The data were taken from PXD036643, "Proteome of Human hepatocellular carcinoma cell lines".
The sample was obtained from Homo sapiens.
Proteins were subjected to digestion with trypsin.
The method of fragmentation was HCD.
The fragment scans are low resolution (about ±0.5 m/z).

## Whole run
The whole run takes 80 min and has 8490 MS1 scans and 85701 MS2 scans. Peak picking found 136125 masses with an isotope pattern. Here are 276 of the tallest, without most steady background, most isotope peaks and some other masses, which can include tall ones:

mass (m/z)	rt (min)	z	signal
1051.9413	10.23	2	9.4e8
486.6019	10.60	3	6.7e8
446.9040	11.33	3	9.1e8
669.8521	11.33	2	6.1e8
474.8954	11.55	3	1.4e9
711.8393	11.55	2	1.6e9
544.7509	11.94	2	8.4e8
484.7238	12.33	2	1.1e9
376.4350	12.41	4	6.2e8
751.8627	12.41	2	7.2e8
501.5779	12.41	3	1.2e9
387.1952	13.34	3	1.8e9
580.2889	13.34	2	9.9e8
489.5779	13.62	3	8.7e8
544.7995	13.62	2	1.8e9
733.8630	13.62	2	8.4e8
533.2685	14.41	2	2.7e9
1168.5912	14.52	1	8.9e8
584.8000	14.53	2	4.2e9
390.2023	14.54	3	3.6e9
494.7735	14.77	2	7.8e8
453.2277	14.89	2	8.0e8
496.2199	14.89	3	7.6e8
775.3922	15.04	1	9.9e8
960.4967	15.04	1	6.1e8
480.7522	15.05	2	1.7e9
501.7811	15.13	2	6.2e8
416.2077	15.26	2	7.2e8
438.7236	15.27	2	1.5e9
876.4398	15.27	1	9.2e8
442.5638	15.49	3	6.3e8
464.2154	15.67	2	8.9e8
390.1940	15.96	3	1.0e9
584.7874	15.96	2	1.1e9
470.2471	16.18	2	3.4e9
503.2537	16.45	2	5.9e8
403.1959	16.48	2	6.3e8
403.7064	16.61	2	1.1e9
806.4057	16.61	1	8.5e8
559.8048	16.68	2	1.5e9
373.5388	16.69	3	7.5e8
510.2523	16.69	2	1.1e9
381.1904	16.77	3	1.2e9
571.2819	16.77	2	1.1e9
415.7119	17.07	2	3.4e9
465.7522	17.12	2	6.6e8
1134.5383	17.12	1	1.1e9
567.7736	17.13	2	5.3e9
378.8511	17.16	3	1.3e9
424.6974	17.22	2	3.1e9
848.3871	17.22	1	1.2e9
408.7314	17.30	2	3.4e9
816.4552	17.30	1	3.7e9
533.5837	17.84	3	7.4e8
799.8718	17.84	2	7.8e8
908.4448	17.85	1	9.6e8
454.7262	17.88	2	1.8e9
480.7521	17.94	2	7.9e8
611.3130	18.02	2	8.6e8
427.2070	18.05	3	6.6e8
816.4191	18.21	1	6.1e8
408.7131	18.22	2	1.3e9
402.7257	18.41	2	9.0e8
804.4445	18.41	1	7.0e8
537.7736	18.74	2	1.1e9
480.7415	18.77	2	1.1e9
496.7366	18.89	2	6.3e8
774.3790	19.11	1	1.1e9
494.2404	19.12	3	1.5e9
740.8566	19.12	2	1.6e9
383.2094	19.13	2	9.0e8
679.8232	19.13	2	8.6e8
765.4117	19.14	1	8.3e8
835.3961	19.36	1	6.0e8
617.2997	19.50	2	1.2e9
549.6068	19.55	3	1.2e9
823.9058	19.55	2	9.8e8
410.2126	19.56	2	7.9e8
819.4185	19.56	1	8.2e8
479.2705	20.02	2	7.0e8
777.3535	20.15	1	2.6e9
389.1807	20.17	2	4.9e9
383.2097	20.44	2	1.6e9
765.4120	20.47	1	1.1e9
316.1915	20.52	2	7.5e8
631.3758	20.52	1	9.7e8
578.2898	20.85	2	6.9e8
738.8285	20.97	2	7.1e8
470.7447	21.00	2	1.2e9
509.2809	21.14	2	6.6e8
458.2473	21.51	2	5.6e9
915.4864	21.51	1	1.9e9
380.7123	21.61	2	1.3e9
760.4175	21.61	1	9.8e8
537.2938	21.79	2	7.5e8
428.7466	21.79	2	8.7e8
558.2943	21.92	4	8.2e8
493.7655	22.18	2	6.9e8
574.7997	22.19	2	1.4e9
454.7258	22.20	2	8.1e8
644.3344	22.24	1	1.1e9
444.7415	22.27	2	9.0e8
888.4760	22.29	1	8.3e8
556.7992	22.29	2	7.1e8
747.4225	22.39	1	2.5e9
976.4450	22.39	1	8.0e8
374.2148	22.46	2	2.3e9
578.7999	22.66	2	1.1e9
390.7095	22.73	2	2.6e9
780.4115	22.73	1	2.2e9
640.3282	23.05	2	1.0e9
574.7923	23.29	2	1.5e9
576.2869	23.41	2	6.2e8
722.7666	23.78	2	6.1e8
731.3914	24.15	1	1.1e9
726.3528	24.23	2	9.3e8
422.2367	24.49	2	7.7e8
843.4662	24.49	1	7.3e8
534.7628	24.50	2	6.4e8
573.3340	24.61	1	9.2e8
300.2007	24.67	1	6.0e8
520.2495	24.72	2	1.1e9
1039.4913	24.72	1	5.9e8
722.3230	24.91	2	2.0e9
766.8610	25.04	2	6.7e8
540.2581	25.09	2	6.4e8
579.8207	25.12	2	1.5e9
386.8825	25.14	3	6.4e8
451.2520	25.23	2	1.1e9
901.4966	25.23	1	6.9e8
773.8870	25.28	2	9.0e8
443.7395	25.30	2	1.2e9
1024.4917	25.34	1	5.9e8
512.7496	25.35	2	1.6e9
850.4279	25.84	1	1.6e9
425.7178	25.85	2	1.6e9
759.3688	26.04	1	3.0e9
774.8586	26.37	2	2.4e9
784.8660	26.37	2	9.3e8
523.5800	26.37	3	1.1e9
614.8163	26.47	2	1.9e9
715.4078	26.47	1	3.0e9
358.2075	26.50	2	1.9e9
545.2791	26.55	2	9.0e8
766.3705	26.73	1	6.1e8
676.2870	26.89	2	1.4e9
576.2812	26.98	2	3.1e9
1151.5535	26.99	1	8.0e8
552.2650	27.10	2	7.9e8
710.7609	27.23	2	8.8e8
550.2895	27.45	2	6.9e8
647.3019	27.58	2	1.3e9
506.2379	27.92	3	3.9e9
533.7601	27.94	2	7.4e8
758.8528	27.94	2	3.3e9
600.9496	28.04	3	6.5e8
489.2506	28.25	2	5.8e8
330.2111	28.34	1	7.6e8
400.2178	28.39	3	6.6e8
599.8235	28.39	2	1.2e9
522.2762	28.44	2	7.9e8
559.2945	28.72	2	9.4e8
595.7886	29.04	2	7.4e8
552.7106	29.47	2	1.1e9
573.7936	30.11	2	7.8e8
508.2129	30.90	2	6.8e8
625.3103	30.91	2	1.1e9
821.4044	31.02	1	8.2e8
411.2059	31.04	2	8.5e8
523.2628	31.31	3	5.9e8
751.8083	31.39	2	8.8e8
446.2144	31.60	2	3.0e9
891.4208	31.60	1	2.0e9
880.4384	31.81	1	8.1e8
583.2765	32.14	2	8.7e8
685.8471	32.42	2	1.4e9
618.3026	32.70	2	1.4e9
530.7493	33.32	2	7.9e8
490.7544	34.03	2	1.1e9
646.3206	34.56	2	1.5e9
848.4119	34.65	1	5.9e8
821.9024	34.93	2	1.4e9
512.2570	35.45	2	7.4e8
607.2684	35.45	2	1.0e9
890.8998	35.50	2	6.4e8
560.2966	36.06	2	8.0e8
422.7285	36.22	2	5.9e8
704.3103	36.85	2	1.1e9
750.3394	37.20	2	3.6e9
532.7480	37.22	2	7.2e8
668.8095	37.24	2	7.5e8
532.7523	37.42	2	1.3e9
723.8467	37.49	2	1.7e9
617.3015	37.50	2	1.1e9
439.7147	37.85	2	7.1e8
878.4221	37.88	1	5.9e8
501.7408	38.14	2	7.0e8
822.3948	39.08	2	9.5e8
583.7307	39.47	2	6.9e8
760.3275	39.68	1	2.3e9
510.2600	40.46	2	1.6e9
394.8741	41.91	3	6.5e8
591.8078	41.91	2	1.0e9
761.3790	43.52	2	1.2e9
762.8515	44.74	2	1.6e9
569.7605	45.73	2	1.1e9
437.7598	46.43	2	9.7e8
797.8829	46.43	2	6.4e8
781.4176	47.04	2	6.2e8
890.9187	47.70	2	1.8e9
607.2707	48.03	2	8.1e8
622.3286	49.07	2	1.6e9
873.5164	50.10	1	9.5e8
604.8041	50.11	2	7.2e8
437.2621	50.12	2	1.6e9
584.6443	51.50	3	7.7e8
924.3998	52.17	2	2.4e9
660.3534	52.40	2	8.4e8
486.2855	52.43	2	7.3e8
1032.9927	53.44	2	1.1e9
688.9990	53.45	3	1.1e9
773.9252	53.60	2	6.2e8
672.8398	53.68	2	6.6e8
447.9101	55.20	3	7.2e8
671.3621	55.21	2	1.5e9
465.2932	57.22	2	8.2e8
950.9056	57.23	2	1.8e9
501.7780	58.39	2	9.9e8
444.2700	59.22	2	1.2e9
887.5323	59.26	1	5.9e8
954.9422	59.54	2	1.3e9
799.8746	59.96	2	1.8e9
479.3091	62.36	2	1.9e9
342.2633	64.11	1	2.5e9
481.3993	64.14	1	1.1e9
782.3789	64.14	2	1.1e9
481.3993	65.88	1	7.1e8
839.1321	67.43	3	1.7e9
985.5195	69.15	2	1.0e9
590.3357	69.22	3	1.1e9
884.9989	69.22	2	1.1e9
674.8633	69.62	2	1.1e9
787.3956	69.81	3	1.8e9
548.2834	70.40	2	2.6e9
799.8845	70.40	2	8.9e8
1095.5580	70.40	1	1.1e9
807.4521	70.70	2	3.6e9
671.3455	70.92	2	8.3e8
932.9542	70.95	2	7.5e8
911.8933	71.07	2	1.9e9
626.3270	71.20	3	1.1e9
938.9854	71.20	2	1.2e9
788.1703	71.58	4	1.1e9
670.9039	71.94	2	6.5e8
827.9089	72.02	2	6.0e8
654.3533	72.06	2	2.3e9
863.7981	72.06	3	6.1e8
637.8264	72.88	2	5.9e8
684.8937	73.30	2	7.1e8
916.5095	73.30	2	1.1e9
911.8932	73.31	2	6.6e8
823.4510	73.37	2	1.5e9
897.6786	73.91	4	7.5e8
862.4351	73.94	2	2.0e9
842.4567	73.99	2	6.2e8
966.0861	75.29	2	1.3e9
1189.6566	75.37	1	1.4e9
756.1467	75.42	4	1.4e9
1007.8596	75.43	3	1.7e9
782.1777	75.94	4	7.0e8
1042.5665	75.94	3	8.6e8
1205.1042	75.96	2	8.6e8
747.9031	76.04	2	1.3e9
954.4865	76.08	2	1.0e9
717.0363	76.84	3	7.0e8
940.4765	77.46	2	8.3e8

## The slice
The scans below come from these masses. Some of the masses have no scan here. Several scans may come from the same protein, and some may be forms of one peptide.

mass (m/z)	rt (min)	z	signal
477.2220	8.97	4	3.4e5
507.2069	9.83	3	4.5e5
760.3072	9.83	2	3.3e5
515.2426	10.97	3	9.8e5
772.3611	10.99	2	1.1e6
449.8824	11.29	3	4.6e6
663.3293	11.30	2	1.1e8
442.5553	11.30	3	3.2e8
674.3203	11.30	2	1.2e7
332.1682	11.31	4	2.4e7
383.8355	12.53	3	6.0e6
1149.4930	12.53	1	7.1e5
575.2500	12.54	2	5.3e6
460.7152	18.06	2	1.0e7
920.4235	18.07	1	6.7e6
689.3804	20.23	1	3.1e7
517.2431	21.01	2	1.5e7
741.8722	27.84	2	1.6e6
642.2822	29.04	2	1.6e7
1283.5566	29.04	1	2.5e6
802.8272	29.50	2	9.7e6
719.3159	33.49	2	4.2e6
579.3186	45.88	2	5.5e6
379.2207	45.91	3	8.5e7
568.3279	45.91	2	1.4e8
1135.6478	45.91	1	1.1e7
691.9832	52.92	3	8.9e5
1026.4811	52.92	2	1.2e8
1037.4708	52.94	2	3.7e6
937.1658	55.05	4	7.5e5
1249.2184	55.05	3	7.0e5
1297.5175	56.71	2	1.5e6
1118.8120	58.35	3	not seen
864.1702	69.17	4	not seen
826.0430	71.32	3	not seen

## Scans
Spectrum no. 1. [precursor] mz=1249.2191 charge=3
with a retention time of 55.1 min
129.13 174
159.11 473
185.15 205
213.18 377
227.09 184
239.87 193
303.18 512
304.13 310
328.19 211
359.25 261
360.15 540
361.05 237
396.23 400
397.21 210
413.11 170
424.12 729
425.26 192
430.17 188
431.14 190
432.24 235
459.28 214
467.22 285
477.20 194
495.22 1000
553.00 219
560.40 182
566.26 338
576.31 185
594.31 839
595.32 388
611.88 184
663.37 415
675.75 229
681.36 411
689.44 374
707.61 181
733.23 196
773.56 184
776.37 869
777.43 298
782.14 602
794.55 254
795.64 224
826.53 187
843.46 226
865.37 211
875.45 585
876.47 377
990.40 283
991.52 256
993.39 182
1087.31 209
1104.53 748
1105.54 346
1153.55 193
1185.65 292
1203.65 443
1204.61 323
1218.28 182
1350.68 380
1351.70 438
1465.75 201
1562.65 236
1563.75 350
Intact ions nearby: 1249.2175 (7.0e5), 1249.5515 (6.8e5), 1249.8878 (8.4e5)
Ion assignments: 303.18 (y2), 432.24 (y3), 560.40 (y4), 689.44 (y5), 776.37 (y6), 875.45 (y7), 990.40 (y8), 1104.53 (y9), 553.00 (y9^2), 1203.65 (y10), 1350.68 (y11), 1465.75 (y12), 1562.65 (y13), 782.14 (y13^2), 424.12 (b5), 495.22 (b6), 594.31 (b7), 681.36 (b8), 794.55 (b9), 865.37 (b10), 993.39 (b11), 1351.70 (b15), 477.20 (b6-H2O), 576.31 (b7-H2O), 663.37 (b8-H2O), 396.23 (a5), 467.22 (a6), 425.26 (b5 M+1), 595.32 (b7 M+1), 777.43 (y6 M+1), 876.47 (y7 M+1), 1105.54 (y9 M+1), 1204.61 (y10 M+1)
Sequences that fit:
#1 ASAGHAVSIAQDDAGADDWETDPDFVNDVSEKEQR | 99%

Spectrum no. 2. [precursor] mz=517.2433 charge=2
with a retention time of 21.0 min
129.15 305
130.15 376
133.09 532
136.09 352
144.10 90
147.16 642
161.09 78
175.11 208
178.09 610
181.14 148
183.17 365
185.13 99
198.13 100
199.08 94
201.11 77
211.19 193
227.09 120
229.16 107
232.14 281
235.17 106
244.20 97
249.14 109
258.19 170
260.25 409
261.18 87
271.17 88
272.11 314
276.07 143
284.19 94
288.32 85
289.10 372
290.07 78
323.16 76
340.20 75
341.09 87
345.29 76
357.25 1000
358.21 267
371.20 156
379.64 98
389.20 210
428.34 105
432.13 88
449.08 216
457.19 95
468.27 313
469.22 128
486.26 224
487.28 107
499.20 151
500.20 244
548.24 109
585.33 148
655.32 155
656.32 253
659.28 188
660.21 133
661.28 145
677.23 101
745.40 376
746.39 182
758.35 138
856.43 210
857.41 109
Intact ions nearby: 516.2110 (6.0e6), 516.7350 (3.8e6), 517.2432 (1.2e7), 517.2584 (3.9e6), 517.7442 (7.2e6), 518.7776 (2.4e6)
Ion assignments: 147.16 (y1), 260.25 (y2), 357.25 (y3), 486.26 (y4), 585.33 (y5), 745.40 (y6), 289.10 (b2), 449.08 (b3), 548.24 (b4), 677.23 (b5), 129.15 (y1-H2O), 340.20 (y3-NH3), 856.43 (y7-NH3), 271.17 (b2-H2O), 272.11 (b2-NH3), 432.13 (b3-NH3), 659.28 (b5-H2O), 133.09 (a1), 358.21 (y3 M+1), 746.39 (y6 M+1), 857.41 (y7-NH3 M+1)
Sequences that fit:
#1 C(+57.02)QC(+57.02)VEPIK | 99%

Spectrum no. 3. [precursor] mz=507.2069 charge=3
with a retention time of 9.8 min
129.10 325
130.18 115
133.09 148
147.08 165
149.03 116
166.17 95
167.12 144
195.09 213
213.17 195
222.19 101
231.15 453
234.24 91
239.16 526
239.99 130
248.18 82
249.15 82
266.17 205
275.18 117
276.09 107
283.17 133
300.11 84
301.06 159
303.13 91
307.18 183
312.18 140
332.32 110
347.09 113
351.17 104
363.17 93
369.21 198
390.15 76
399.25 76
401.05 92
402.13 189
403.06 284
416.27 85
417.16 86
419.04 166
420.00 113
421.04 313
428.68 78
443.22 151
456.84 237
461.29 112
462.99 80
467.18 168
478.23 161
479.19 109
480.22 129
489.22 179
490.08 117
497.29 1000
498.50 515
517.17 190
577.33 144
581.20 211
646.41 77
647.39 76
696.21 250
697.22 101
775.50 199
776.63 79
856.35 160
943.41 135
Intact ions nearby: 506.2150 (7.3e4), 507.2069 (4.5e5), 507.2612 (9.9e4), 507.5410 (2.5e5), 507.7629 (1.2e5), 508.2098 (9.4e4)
Ion assignments: 147.08 (y1), 307.18 (y2), 467.18 (y3), 234.24 (y3^2), 581.20 (y4), 696.21 (y5), 856.35 (y6), 428.68 (y6^2), 943.41 (y7), 266.17 (b2), 363.17 (b3), 478.23 (b4), 577.33 (b5), 129.10 (y1-H2O), 248.18 (b2-H2O), 646.41 (b6-H2O), 461.29 (b8-H2O^2 or b4-NH3), 697.22 (y5 M+1)
Sequences that fit:
#1 KHPDVSC(+57.02)DNC(+57.02)C(+57.02)K | 99%

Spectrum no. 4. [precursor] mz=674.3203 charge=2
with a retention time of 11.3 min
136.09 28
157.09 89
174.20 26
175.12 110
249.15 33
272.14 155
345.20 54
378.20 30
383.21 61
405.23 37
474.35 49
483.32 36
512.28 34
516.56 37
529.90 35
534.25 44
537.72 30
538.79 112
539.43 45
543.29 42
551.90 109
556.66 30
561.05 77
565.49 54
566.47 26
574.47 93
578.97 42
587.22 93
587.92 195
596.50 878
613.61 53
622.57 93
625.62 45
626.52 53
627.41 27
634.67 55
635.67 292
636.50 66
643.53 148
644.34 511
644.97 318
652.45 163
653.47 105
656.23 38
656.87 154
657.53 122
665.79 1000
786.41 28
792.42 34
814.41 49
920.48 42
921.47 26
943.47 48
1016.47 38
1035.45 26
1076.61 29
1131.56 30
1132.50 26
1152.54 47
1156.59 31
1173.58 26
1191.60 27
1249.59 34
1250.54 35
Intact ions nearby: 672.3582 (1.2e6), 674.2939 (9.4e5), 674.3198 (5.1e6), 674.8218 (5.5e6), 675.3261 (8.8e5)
Ion assignments: 175.12 (y1), 534.25 (y4), 1076.61 (y9), 538.79 (y9^2), 1191.60 (y10), 596.50 (y10^2), 272.14 (b2), 814.41 (b7), 551.90 (b9^2), 157.09 (y1-H2O), 1156.59 (b10-NH3), 786.41 (a7), 587.22 (b10^2 or y10-H2O^2), 665.79 (precursor-H2O^2)
Sequences that fit:
#1 RDQALTEEHAR + a sodium ion in place of a proton (+21.982 Da) (site open) | 90%

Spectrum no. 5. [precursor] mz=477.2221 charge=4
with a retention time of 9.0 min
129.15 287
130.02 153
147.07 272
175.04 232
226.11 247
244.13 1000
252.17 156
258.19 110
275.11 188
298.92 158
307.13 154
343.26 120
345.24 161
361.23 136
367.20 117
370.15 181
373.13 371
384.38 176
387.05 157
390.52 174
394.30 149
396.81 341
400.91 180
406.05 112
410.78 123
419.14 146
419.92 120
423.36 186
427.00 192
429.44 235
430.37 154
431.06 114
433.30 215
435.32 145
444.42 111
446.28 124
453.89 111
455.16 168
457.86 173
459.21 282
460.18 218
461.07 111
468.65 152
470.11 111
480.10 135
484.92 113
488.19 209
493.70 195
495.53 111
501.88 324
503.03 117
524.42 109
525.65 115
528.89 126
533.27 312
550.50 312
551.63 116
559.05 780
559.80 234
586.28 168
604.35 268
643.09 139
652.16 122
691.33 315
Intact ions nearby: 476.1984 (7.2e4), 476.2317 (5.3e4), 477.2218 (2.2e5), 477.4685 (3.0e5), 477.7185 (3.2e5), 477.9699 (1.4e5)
Ion assignments: 147.07 (y1), 244.13 (y2), 345.24 (y3), 446.28 (y4), 533.27 (y5), 604.35 (y6), 691.33 (y7), 501.88 (b8^2), 559.05 (b9^2), 373.13 (b9^3), 226.11 (y2-H2O), 586.28 (y6-H2O), 175.04 (a2)
Sequences that fit:
#1 DSNHHHHHNVSASTTPK | 99%

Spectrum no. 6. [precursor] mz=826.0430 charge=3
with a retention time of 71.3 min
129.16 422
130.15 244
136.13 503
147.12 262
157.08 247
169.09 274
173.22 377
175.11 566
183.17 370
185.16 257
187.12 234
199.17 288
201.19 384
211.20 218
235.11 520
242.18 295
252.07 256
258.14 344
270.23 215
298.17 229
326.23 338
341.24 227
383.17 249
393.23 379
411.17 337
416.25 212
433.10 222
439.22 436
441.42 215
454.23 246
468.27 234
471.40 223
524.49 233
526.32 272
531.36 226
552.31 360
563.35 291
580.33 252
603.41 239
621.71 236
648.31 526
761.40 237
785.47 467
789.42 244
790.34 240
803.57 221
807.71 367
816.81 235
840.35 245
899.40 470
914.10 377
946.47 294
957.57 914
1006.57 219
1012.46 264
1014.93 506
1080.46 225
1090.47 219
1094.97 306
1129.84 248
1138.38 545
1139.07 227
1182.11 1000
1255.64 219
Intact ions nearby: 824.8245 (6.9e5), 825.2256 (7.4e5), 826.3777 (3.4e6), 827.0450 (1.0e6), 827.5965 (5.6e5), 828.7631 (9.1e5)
Ion assignments: 175.11 (y1), 648.31 (y5), 785.47 (y6), 393.23 (y6^2), 899.40 (y7), 1012.46 (y8), 840.35 (y14^2), 914.10 (y15^2), 957.57 (y16^2), 1014.93 (y17^2), 1138.38 (y19^2), 1182.11 (y20^2), 201.19 (b2), 563.35 (b5), 789.42 (b14^2), 157.08 (y1-H2O), 173.22 (a2), 270.23 (y2-H2O or b3-H2O), 1094.97 (y18^2 or b19^2)
Sequences that fit:
#1 LSSC(+57.02)DSFTSTINELNHC(+57.02)LSLR with a sodium ion in place of a proton (+21.982 Da) (unlocalised) | 90%

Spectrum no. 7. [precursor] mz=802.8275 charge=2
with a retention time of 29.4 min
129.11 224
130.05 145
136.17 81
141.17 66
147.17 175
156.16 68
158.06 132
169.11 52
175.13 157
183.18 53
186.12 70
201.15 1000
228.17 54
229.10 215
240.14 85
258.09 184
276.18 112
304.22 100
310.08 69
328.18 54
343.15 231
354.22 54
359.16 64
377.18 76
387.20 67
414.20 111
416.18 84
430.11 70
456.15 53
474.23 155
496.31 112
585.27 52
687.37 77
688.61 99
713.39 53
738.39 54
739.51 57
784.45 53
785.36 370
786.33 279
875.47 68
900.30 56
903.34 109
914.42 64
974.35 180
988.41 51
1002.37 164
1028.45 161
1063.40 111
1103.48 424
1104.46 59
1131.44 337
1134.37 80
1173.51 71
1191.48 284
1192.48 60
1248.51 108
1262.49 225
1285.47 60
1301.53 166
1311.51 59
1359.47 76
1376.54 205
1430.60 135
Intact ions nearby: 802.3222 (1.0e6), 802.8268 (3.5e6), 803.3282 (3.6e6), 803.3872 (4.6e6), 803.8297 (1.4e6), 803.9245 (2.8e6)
Ion assignments: 147.17 (y1), 276.18 (y2), 377.18 (y3), 474.23 (y4), 914.42 (y7), 1028.45 (y8), 1191.48 (y9), 1262.49 (y10), 1376.54 (y11), 229.10 (b2), 343.15 (b3), 414.20 (b4), 1131.44 (b9), 129.11 (y1-H2O), 258.09 (y2-H2O), 359.16 (y3-H2O), 456.15 (y4-H2O), 1173.51 (y9-H2O), 1359.47 (y11-NH3), 1311.51 (b11-H2O), 201.15 (a2), 1301.53 (a11), 136.17 (imm Y), 1192.48 (y9 M+1)
Sequences that fit:
#1 DINAYNC(+57.02)EEPTEK and a sodium ion in place of a proton (+21.982 Da), position not fixed by the fragments | 90%

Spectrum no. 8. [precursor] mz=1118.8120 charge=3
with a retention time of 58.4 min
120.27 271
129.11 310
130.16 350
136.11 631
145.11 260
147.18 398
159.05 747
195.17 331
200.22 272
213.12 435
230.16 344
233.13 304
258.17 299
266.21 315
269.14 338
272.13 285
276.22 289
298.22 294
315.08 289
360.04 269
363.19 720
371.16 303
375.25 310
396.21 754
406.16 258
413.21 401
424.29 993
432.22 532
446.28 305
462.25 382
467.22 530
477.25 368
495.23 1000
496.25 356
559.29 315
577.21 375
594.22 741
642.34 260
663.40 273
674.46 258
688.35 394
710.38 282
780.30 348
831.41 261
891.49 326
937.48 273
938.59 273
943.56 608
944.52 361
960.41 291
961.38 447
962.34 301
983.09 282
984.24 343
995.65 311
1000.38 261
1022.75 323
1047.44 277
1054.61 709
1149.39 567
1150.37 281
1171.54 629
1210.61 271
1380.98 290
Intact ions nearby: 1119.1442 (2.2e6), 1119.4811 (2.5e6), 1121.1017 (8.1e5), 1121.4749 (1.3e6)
Ion assignments: 147.18 (y1), 276.22 (y2), 363.19 (y3), 462.25 (y4), 577.21 (y5), 937.48 (y8), 1149.39 (y10), 230.16 (b3), 424.29 (b5), 495.23 (b6), 594.22 (b7), 780.30 (b17^2), 995.65 (b20^2), 129.11 (y1-H2O), 258.17 (y2-H2O), 269.14 (b4-H2O), 406.16 (b5-H2O), 477.25 (b6-H2O), 663.40 (b8-H2O), 120.27 (imm F), 496.25 (b6 M+1), 1150.37 (y10 M+1)
Sequences that fit:
#1 ASAGHAVSIAQDDAGADDWETDPDFVNDVSEK and a sodium ion in place of a proton (+21.982 Da), position not fixed by the fragments | 40%

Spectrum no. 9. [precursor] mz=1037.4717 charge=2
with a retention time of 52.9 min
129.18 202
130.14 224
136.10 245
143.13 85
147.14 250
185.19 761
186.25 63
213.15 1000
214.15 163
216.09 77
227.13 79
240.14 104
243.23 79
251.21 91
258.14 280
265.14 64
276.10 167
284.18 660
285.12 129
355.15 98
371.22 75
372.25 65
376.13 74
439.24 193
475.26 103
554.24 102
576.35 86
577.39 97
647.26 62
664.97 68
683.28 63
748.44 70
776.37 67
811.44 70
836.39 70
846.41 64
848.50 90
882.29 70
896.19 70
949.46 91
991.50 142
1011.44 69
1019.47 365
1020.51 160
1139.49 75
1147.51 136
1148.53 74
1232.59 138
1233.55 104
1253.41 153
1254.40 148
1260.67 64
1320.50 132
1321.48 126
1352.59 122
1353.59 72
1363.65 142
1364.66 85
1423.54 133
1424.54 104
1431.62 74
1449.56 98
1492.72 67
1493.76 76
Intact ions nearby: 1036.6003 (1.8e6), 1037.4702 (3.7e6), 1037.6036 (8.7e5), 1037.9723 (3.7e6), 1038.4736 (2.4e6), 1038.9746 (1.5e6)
Ion assignments: 147.14 (y1), 276.10 (y2), 439.24 (y3), 554.24 (y4), 683.28 (y5), 1320.50 (y10), 1449.56 (y11), 846.41 (y13^2), 213.15 (b2), 284.18 (b3), 1019.47 (b9), 1147.51 (b10), 1260.67 (b11), 129.18 (y1-H2O), 130.14 (y1-NH3), 258.14 (y2-H2O), 1431.62 (y11-H2O), 185.19 (a2), 991.50 (a9), 1232.59 (a11), 1363.65 (a12), 1492.72 (a13), 136.10 (imm Y), 1020.51 (b9 M+1), 1148.53 (b10 M+1), 1321.48 (y10 M+1)
Sequences that fit:
#1 VLAVNQENEQLMEDYEK, carrying a sodium ion in place of a proton (+21.982 Da) at an undetermined site | 90%

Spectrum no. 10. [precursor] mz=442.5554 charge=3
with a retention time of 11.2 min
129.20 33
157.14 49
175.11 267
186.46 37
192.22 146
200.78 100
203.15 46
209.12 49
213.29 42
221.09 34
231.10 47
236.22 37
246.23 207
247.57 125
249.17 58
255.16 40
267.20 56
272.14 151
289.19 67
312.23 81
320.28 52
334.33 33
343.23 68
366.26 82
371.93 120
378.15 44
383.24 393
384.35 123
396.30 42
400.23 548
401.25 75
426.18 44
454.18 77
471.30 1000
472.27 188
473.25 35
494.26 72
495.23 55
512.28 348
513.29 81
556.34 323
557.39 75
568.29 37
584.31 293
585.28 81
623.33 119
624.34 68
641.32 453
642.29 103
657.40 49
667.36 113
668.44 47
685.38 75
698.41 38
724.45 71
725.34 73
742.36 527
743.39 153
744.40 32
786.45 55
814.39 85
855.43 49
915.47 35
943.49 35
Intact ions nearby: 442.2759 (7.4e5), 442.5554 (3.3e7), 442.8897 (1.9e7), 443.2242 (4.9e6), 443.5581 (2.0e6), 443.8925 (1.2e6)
Against scan 4, this peptide measures about 21.98 Da lighter. The peaks in common include that scan's b2, b7 and y1. Moved by the same mass: scan 4's y4 to 512.28.
Ion assignments: 175.11 (y1), 246.23 (y2), 383.24 (y3), 192.22 (y3^2), 512.28 (y4), 641.32 (y5), 742.36 (y6), 371.93 (y6^2), 855.43 (y7), 272.14 (b2), 400.23 (b3), 200.78 (b3^2), 471.30 (b4), 236.22 (b4^2), 584.31 (b5), 685.38 (b6), 343.23 (b6^2), 814.39 (b7), 943.49 (b8), 157.14 (y1-H2O), 366.26 (y3-NH3), 494.26 (y4-H2O), 623.33 (y5-H2O), 312.23 (y5-H2O^2), 725.34 (y6-NH3), 255.16 (b2-NH3), 454.18 (b4-NH3), 667.36 (b6-H2O), 129.20 (a1), 384.35 (y3 M+1), 401.25 (b3 M+1), 513.29 (y4 M+1), 642.29 (y5 M+1), 668.44 (b6-H2O M+1), 743.39 (y6 M+1)
Sequences that fit:
#1 RDQALTEEHAR | 99%

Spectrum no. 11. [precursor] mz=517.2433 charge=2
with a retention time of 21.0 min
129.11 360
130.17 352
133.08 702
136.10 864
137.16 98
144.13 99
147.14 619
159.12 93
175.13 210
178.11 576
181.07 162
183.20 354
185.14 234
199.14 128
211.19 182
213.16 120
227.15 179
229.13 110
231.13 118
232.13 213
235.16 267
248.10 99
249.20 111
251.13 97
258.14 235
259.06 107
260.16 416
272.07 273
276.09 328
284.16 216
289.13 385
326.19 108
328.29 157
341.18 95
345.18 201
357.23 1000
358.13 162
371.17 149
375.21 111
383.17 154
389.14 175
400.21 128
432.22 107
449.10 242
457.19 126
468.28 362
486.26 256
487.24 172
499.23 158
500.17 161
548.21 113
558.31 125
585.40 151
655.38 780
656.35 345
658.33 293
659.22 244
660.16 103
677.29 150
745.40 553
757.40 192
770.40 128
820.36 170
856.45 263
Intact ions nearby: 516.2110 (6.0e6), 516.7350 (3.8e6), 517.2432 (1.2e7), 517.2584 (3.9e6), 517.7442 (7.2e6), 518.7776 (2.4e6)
The same precursor as scan 2 and at about the same time. Shared peaks include scan 2's b4, b5, y1, y2, y3, y4, y5 and y6.
Ion assignments: 147.14 (y1), 260.16 (y2), 357.23 (y3), 486.26 (y4), 585.40 (y5), 745.40 (y6), 289.13 (b2), 449.10 (b3), 548.21 (b4), 677.29 (b5), 129.11 (y1-H2O), 856.45 (y7-NH3), 272.07 (b2-NH3), 133.08 (a1), 358.13 (y3 M+1)
Sequences that fit:
#1 C(+57.02)QC(+57.02)VEPIK | 99%

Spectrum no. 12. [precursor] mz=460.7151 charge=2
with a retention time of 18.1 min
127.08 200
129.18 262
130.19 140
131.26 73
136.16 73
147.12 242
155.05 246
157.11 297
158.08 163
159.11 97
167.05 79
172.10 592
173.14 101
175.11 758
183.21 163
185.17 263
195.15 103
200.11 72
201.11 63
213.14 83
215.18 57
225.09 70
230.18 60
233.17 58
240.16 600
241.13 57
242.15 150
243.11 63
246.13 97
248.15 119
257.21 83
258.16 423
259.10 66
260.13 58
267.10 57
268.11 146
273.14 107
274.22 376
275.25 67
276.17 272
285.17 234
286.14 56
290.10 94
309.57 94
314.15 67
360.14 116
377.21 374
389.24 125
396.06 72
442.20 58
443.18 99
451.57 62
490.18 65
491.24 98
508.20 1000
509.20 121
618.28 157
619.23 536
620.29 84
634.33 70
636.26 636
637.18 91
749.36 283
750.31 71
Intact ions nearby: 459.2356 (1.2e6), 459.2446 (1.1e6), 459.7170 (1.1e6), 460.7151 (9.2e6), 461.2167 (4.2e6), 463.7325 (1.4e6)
Ion assignments: 175.11 (y1), 290.10 (y2), 377.21 (y3), 508.20 (y4), 636.26 (y5), 749.36 (y6), 172.10 (b2), 285.17 (b3), 157.11 (y1-H2O), 273.14 (y2-NH3), 360.14 (y3-NH3), 490.18 (y4-H2O), 491.24 (y4-NH3), 618.28 (y5-H2O), 619.23 (y5-NH3), 155.05 (b2-NH3), 267.10 (b3-H2O), 268.11 (b3-NH3), 257.21 (a3), 509.20 (y4 M+1), 620.29 (y5-NH3 M+1), 637.18 (y5 M+1), 750.31 (y6 M+1)
Sequences that fit:
#1 GNLQMSDR | 99%

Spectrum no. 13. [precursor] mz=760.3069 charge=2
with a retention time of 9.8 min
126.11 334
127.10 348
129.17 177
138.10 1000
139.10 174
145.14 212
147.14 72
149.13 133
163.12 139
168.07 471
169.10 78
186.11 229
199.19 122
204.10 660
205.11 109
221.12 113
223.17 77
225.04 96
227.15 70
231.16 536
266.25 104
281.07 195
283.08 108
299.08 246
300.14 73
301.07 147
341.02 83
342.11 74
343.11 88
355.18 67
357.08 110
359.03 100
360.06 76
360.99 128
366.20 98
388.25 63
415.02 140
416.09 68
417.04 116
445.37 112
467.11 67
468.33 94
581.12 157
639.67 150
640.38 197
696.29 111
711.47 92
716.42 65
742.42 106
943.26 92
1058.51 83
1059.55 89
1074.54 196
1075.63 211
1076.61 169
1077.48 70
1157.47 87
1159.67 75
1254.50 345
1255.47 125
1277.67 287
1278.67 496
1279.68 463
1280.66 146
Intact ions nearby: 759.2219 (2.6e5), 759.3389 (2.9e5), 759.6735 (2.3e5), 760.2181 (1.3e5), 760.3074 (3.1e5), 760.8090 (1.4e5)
Same neutral mass as scan 3, at another charge and at about the same time. The peaks in common include scan 3's b2, y1, y3, y4, y5 and y7.
Ion assignments: 147.14 (y1), 467.11 (y3), 581.12 (y4), 696.29 (y5), 943.26 (y7), 1157.47 (y9), 1254.50 (y10), 266.25 (b2), 129.17 (y1-H2O), 1255.47 (y10 M+1)
Sequences that fit:
#1 KHPDVSC(+57.02)DNC(+57.02)C(+57.02)K | 90%

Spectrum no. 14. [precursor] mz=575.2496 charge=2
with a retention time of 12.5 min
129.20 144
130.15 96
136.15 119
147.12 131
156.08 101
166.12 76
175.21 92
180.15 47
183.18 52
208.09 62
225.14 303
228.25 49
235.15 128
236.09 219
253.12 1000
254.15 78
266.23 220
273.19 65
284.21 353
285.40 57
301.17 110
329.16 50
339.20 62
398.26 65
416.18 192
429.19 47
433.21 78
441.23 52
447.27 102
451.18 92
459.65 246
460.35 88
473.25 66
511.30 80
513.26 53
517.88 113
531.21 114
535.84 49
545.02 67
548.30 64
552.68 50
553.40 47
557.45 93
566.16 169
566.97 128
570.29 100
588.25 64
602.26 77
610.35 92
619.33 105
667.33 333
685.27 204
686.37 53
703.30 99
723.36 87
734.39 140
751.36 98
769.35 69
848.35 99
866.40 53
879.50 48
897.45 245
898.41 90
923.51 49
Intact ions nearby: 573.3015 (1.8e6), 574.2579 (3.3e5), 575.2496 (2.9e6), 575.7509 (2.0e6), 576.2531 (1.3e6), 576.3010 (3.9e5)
Ion assignments: 147.12 (y1), 284.21 (y2), 447.27 (y3), 548.30 (y4), 619.33 (y5), 734.39 (y6), 897.45 (y7), 517.88 (y8^2), 253.12 (b2), 416.18 (b3), 531.21 (b4), 602.26 (b5), 703.30 (b6), 866.40 (b7), 129.20 (y1-H2O), 429.19 (y3-H2O), 879.50 (y7-H2O), 235.15 (b2-H2O), 398.26 (b3-H2O), 513.26 (b4-H2O), 685.27 (b6-H2O), 848.35 (b7-H2O), 225.14 (a2), 266.23 (y2-H2O or b4^2), 566.16 (precursor-H2O^2), 136.15 (imm Y), 686.37 (b6-H2O M+1), 898.41 (y7 M+1)
Sequences that fit:
#1 DHYDATYHK | 99%

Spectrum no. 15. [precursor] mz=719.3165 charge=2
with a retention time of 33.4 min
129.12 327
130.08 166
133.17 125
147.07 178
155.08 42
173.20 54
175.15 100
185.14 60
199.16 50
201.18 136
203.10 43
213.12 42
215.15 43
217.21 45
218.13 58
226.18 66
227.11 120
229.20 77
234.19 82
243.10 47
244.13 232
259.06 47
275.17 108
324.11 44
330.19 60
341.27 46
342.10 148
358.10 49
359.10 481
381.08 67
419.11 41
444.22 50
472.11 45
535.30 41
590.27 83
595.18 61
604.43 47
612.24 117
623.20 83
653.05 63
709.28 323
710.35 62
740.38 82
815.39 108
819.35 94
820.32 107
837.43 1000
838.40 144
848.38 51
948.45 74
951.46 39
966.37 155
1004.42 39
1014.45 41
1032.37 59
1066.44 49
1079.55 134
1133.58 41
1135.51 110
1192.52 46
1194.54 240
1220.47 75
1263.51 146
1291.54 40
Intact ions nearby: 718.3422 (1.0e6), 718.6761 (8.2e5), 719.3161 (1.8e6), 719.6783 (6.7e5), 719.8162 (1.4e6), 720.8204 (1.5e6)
Ion assignments: 147.07 (y1), 218.13 (y2), 275.17 (y3), 590.27 (y6), 815.39 (y9), 966.37 (y10), 1079.55 (y11), 1194.54 (y12), 244.13 (b2), 359.10 (b3), 472.11 (b4), 623.20 (b5), 848.38 (b8), 1032.37 (b10), 1220.47 (b12), 1291.54 (b13), 129.12 (y1-H2O), 201.18 (y2-NH3), 948.45 (y10-H2O), 226.18 (b2-H2O), 227.11 (b2-NH3), 342.10 (b3-NH3), 1014.45 (b10-H2O), 444.22 (a4), 595.18 (a5), 820.32 (a8), 1004.42 (a10), 1192.52 (a12), 1263.51 (a13)
Sequences that fit:
#1 DQDLEPGAPSMGAK with a sodium ion in place of a proton (+21.982 Da); the site is not settled | 90%

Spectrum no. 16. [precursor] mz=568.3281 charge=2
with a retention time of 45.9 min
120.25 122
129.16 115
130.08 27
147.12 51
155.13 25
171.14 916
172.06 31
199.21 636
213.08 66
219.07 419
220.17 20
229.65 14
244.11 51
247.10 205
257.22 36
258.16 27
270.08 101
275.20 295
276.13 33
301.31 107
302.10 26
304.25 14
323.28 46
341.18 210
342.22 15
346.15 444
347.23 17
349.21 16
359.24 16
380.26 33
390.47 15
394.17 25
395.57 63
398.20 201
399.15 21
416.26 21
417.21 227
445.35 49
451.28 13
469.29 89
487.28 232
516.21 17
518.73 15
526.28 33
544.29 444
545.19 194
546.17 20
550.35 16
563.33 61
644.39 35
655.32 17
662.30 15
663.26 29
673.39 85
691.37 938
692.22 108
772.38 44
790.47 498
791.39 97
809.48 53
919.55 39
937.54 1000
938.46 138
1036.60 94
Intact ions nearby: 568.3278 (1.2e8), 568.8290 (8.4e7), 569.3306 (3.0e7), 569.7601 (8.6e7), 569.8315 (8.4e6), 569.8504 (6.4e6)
Ion assignments: 147.12 (y1), 275.20 (y2), 487.28 (y4), 544.29 (y5), 691.37 (y6), 790.47 (y7), 937.54 (y8), 1036.60 (y9), 199.21 (b2), 445.35 (b4), 129.16 (y1-H2O), 257.22 (y2-H2O), 526.28 (y5-H2O), 673.39 (y6-H2O), 772.38 (y7-H2O), 919.55 (y8-H2O), 171.14 (a2), 417.21 (a4), 346.15 (b3 or y6^2), 469.29 (y4-H2O or y8^2), 120.25 (imm F), 545.19 (y5 M+1), 692.22 (y6 M+1), 791.39 (y7 M+1), 938.46 (y8 M+1)
Sequences that fit:
#1 VVFVFGPDKK | 99%

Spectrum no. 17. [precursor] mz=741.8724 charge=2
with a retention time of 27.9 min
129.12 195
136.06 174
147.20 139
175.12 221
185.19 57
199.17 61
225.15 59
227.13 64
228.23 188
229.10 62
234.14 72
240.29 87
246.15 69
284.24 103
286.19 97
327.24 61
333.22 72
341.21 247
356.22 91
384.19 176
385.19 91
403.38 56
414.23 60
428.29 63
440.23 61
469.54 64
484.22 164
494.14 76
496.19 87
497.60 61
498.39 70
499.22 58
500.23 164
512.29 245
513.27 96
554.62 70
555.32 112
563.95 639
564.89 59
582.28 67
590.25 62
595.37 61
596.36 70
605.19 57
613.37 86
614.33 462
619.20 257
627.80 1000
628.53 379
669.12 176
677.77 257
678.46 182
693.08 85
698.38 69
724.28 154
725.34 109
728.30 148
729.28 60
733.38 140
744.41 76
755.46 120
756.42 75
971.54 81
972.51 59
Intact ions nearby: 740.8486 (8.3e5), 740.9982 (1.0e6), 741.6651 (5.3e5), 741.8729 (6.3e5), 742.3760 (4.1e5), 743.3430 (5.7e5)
Ion assignments: 147.20 (y1), 512.29 (y4), 755.46 (y6), 627.80 (y10^2), 498.39 (b4), 613.37 (b5), 728.30 (b6), 971.54 (b8), 669.12 (b11^2), 129.12 (y1-H2O), 595.37 (b5-H2O), 596.36 (b5-NH3), 513.27 (y4 M+1), 729.28 (b6 M+1), 756.42 (y6 M+1), 972.51 (b8 M+1)
Sequences that fit:
#1 LDLRDDKDTIEK + a sodium ion in place of a proton (+21.982 Da) (site open) | 90%

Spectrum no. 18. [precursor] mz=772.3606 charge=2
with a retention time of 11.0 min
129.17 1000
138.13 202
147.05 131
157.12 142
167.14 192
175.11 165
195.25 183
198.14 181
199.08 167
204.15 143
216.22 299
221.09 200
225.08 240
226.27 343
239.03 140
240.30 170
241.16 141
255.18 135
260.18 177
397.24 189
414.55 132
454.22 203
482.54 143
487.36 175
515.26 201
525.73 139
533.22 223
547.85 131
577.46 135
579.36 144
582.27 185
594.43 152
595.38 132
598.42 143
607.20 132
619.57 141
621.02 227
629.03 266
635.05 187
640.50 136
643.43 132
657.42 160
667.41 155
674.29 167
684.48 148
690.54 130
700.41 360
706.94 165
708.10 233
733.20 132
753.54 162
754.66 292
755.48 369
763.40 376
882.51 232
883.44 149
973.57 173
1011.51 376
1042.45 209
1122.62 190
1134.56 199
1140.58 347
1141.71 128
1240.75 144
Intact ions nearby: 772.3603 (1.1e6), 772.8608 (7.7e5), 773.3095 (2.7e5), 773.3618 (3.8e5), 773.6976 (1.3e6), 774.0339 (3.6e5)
Ion assignments: 147.05 (y1), 260.18 (y2), 397.24 (y3), 454.22 (y4), 582.27 (y5), 753.54 (y7), 882.51 (y8), 1011.51 (y9), 1140.58 (y10), 635.05 (y11^2), 706.94 (y13^2), 533.22 (b5), 129.17 (y1-H2O), 515.26 (b5-H2O), 763.40 (precursor-H2O^2), 883.44 (y8 M+1), 1141.71 (y10 M+1)
Sequences that fit:
#1 MGSKEEENGQGHLK | 99%

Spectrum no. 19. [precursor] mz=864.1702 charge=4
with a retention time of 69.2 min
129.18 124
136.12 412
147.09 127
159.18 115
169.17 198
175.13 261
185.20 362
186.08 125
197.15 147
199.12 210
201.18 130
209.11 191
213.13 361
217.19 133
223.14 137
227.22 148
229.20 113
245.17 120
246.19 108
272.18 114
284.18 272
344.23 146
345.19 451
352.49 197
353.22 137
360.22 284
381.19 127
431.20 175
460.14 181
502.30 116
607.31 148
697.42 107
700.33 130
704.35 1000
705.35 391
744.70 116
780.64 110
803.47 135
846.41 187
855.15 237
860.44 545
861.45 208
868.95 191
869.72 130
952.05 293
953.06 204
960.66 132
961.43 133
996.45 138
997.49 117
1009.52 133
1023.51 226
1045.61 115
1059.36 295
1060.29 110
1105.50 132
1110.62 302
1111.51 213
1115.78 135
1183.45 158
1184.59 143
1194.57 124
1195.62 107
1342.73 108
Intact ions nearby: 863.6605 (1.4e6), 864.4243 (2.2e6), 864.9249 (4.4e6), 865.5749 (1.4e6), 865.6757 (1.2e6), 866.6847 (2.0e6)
Ion assignments: 175.13 (y1), 345.19 (y3), 460.14 (y4), 607.31 (y5), 704.35 (y6), 803.47 (y7), 860.44 (y8), 1023.51 (y9), 1110.62 (y10), 213.13 (b2), 344.23 (b3), 502.30 (b5), 868.95 (b17^2), 1115.78 (b22^2), 185.20 (a2), 1009.52 (b20^2 or y19^2), 136.12 (imm Y), 705.35 (y6 M+1), 861.45 (y8 M+1), 1111.51 (y10 M+1)
Sequences that fit:
#1 VLMASVGAAC(+57.02)HSDHGDQPSPVLLSYGVPFDVAR as its M+1 isotope | 75%
#2 VLMASVGAAC(+57.02)HSDHGDQ(+0.98)PSPVLLSYGVPFDVAR | 15%
A deamidated peptide is hard to tell from a heavier isotope of the unmodified one.

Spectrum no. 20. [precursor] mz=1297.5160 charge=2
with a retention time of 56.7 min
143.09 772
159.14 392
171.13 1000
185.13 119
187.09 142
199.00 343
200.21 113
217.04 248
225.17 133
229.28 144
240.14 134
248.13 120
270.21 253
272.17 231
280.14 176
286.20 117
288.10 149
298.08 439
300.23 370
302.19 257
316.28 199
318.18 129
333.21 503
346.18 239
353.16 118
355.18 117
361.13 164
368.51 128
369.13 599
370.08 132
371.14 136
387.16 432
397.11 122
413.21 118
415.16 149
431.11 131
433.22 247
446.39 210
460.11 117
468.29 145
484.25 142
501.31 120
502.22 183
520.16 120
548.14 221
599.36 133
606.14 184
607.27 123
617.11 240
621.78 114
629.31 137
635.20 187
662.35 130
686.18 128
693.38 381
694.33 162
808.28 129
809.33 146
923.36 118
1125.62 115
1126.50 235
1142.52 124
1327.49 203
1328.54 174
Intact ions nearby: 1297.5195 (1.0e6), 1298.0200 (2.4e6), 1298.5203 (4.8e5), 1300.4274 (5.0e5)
Ion assignments: 333.21 (y2), 446.39 (y3), 693.38 (y5), 808.28 (y6), 923.36 (y7), 1327.49 (y11), 171.13 (b2), 300.23 (b3), 387.16 (b4), 369.13 (b4-H2O), 468.29 (b5-H2O), 143.09 (a2), 272.17 (a3), 159.14 (imm W), 370.08 (b4-H2O M+1), 694.33 (y5 M+1), 1328.54 (y11 M+1)
Sequences that fit:
#1 AVESVDSSEESFSDSDDDSC(+57.02)LWK | 99%

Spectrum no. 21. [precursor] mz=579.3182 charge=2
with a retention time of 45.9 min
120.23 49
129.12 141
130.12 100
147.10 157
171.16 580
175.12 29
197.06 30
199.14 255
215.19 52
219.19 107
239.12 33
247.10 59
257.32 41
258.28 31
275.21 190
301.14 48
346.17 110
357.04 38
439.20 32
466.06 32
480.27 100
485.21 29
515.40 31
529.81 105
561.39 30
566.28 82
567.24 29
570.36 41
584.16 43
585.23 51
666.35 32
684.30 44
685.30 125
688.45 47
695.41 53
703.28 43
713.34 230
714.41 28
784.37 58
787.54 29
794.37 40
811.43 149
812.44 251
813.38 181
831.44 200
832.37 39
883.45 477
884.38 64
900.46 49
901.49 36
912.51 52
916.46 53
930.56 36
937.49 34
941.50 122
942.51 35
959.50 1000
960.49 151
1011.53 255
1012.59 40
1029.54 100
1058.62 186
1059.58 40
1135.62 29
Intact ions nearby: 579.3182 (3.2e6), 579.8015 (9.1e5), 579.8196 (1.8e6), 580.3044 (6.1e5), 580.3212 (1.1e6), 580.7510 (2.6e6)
Against scan 16, the neutral mass is about 21.98 Da heavier. Shared peaks include that scan's b2, y1 and y2. Shifted by that mass: that scan's y5 to 566.28, y6 to 713.34, y7 to 812.44, y8 to 959.50, y9 to 1058.62.
Ion assignments: 147.10 (y1), 275.21 (y2), 566.28 (y5), 713.34 (y6), 812.44 (y7), 959.50 (y8), 480.27 (y8^2), 1058.62 (y9), 529.81 (y9^2), 199.14 (b2), 346.17 (b3), 883.45 (b8), 1011.53 (b9), 129.12 (y1-H2O), 695.41 (y6-H2O), 794.37 (y7-H2O), 941.50 (y8-H2O), 171.16 (a2), 570.36 (precursor-H2O^2), 120.23 (imm F), 567.24 (y5 M+1), 714.41 (y6 M+1), 884.38 (b8 M+1), 960.49 (y8 M+1), 1012.59 (b9 M+1), 1059.58 (y9 M+1)
Sequences that fit:
#1 VVFVFGPDKK and a sodium ion in place of a proton (+21.982 Da), position not fixed by the fragments | 90%

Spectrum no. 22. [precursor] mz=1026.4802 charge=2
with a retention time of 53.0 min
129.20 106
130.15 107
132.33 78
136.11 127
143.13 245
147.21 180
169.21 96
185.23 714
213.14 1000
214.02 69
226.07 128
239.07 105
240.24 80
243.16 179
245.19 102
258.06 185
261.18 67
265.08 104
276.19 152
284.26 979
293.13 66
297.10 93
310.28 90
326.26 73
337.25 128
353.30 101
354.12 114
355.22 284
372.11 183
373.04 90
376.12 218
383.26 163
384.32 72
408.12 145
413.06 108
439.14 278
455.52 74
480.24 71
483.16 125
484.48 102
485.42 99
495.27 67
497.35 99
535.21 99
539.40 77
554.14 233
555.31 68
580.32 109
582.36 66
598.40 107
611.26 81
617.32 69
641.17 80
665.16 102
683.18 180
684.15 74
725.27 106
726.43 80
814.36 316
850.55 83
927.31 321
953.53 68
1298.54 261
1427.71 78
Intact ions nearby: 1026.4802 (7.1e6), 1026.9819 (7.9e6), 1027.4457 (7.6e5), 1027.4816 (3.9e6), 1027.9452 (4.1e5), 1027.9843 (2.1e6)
Against scan 9, the neutral mass is about 21.98 Da lighter. The peaks in common include scan 9's b2, b3, y1, y2, y3, y4 and y5. Moved by the same mass: that scan's y10 to 1298.54, y11 to 1427.71.
Ion assignments: 147.21 (y1), 276.19 (y2), 439.14 (y3), 554.14 (y4), 683.18 (y5), 814.36 (y6), 927.31 (y7), 1298.54 (y10), 1427.71 (y11), 213.14 (b2), 284.26 (b3), 383.26 (b4), 497.35 (b5), 129.20 (y1-H2O), 130.15 (y1-NH3), 258.06 (y2-H2O), 480.24 (b5-NH3), 850.55 (b8-H2O), 185.23 (a2), 355.22 (a4), 136.11 (imm Y), 555.31 (y4 M+1), 684.15 (y5 M+1)
Sequences that fit:
#1 VLAVNQENEQLMEDYEK | 99%

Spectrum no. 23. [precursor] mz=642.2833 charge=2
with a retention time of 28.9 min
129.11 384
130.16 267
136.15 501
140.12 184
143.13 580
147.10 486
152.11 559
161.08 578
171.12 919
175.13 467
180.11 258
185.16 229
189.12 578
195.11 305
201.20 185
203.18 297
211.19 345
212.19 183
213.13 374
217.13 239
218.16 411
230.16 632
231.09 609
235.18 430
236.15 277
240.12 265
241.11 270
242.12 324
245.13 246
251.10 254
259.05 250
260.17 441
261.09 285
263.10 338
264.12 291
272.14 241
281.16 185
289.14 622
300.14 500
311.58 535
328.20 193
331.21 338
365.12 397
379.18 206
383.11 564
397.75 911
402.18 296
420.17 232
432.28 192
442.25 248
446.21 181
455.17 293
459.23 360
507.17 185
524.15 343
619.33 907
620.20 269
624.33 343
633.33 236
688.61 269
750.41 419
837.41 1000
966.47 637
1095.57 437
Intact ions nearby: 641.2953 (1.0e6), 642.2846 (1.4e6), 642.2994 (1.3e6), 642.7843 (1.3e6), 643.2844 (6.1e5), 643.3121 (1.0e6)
Ion assignments: 147.10 (y1), 218.16 (y2), 331.21 (y3), 459.23 (y4), 619.33 (y5), 750.41 (y6), 837.41 (y7), 966.47 (y8), 1095.57 (y9), 189.12 (b2), 129.11 (y1-H2O), 201.20 (y2-NH3), 442.25 (y4-NH3), 171.12 (b2-H2O), 300.14 (b3-H2O), 161.08 (a2), 633.33 (precursor-H2O^2), 620.20 (y5 M+1)
Sequences that fit:
#1 STEESMC(+57.02)QLAK | 99%

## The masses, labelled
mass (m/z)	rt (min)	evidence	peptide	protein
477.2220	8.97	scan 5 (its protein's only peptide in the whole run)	DSNHHHHHNVSASTTPK	BRPF1 (rests on one peptide)
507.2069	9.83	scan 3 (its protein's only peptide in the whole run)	KHPDVSC(+57.02)DNC(+57.02)C(+57.02)K	BLM (rests on one peptide)
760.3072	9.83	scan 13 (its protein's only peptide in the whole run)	KHPDVSC(+57.02)DNC(+57.02)C(+57.02)K	BLM (rests on one peptide)
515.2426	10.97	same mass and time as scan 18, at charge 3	MGSKEEENGQGHLK	PHAX
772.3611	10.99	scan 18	MGSKEEENGQGHLK	PHAX
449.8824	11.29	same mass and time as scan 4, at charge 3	RDQALTEEHAR, carrying a sodium ion in place of a proton (+21.982 Da) at an undetermined site	ACTN1
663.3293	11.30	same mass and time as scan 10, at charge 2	RDQALTEEHAR	ACTN1
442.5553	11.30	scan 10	RDQALTEEHAR	ACTN1
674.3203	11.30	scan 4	RDQALTEEHAR with a sodium ion in place of a proton (+21.982 Da); the site is not settled	ACTN1
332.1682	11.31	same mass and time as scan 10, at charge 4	RDQALTEEHAR	ACTN1
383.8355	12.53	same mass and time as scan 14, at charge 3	DHYDATYHK	ITGA6 (or a close relative)
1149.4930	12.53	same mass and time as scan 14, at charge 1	DHYDATYHK	ITGA6 (or a close relative)
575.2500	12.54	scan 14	DHYDATYHK	ITGA6 (or a close relative)
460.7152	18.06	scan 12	GNLQMSDR	HIP1
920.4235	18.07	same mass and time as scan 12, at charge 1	GNLQMSDR	HIP1
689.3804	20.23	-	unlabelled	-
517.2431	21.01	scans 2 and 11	C(+57.02)QC(+57.02)VEPIK	POP1
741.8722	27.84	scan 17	LDLRDDKDTIEK with a sodium ion in place of a proton (+21.982 Da) (unlocalised)	RAC1 (or a close relative)
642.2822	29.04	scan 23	STEESMC(+57.02)QLAK	HIP1
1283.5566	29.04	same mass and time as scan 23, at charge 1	STEESMC(+57.02)QLAK	HIP1
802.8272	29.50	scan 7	DINAYNC(+57.02)EEPTEK + a sodium ion in place of a proton (+21.982 Da) (site open)	PRDX6
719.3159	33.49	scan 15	DQDLEPGAPSMGAK, carrying a sodium ion in place of a proton (+21.982 Da) at an undetermined site	EPRS1
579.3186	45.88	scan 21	VVFVFGPDKK and a sodium ion in place of a proton (+21.982 Da), position not fixed by the fragments	PRDX6
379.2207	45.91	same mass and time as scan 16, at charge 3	VVFVFGPDKK	PRDX6
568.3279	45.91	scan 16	VVFVFGPDKK	PRDX6
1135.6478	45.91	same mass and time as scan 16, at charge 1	VVFVFGPDKK	PRDX6
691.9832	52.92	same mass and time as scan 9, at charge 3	VLAVNQENEQLMEDYEK + a sodium ion in place of a proton (+21.982 Da) (site open)	ACTN1
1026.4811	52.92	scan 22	VLAVNQENEQLMEDYEK	ACTN1
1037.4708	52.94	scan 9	VLAVNQENEQLMEDYEK and a sodium ion in place of a proton (+21.982 Da), position not fixed by the fragments	ACTN1
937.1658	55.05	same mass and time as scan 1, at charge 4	ASAGHAVSIAQDDAGADDWETDPDFVNDVSEKEQR	CTTN
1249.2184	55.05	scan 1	ASAGHAVSIAQDDAGADDWETDPDFVNDVSEKEQR	CTTN
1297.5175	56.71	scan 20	AVESVDSSEESFSDSDDDSC(+57.02)LWK	PHAX
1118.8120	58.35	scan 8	ASAGHAVSIAQDDAGADDWETDPDFVNDVSEK with a sodium ion in place of a proton (+21.982 Da) (unlocalised) (only a guess)	CTTN, if the peptide is right
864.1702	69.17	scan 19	VLMASVGAAC(+57.02)HSDHGDQPSPVLLSYGVPFDVAR as its M+1 isotope (uncertain)	SCLY
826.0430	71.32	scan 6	LSSC(+57.02)DSFTSTINELNHC(+57.02)LSLR and a sodium ion in place of a proton (+21.982 Da), position not fixed by the fragments	EPRS1

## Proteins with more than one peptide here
- Scans 4, 9, 10 and 22: 2 peptides of Alpha-actinin-1 (ACTN1, P12814). These scans cover residues 265-281 and 614-624 of its 892 residues.
- Scans 6 and 15: 2 peptides of Bifunctional glutamate/proline--tRNA ligase (EPRS1, P07814). These scans cover residues 89-109 and 1464-1477 of its 1512 residues.
- Scans 7, 16 and 21: 2 peptides of Peroxiredoxin-6 (PRDX6, P30041). These scans cover residues 85-97 and 133-142 of its 224 residues.
- Scans 12 and 23: 2 peptides of Huntingtin-interacting protein 1 (HIP1, O00291). These scans cover residues 161-168 and 607-617 of its 1037 residues.
- Scans 18 and 20: 2 peptides of Phosphorylated adapter RNA export protein (PHAX, Q9H814). These scans cover residues 59-81 and 185-198 of its 394 residues.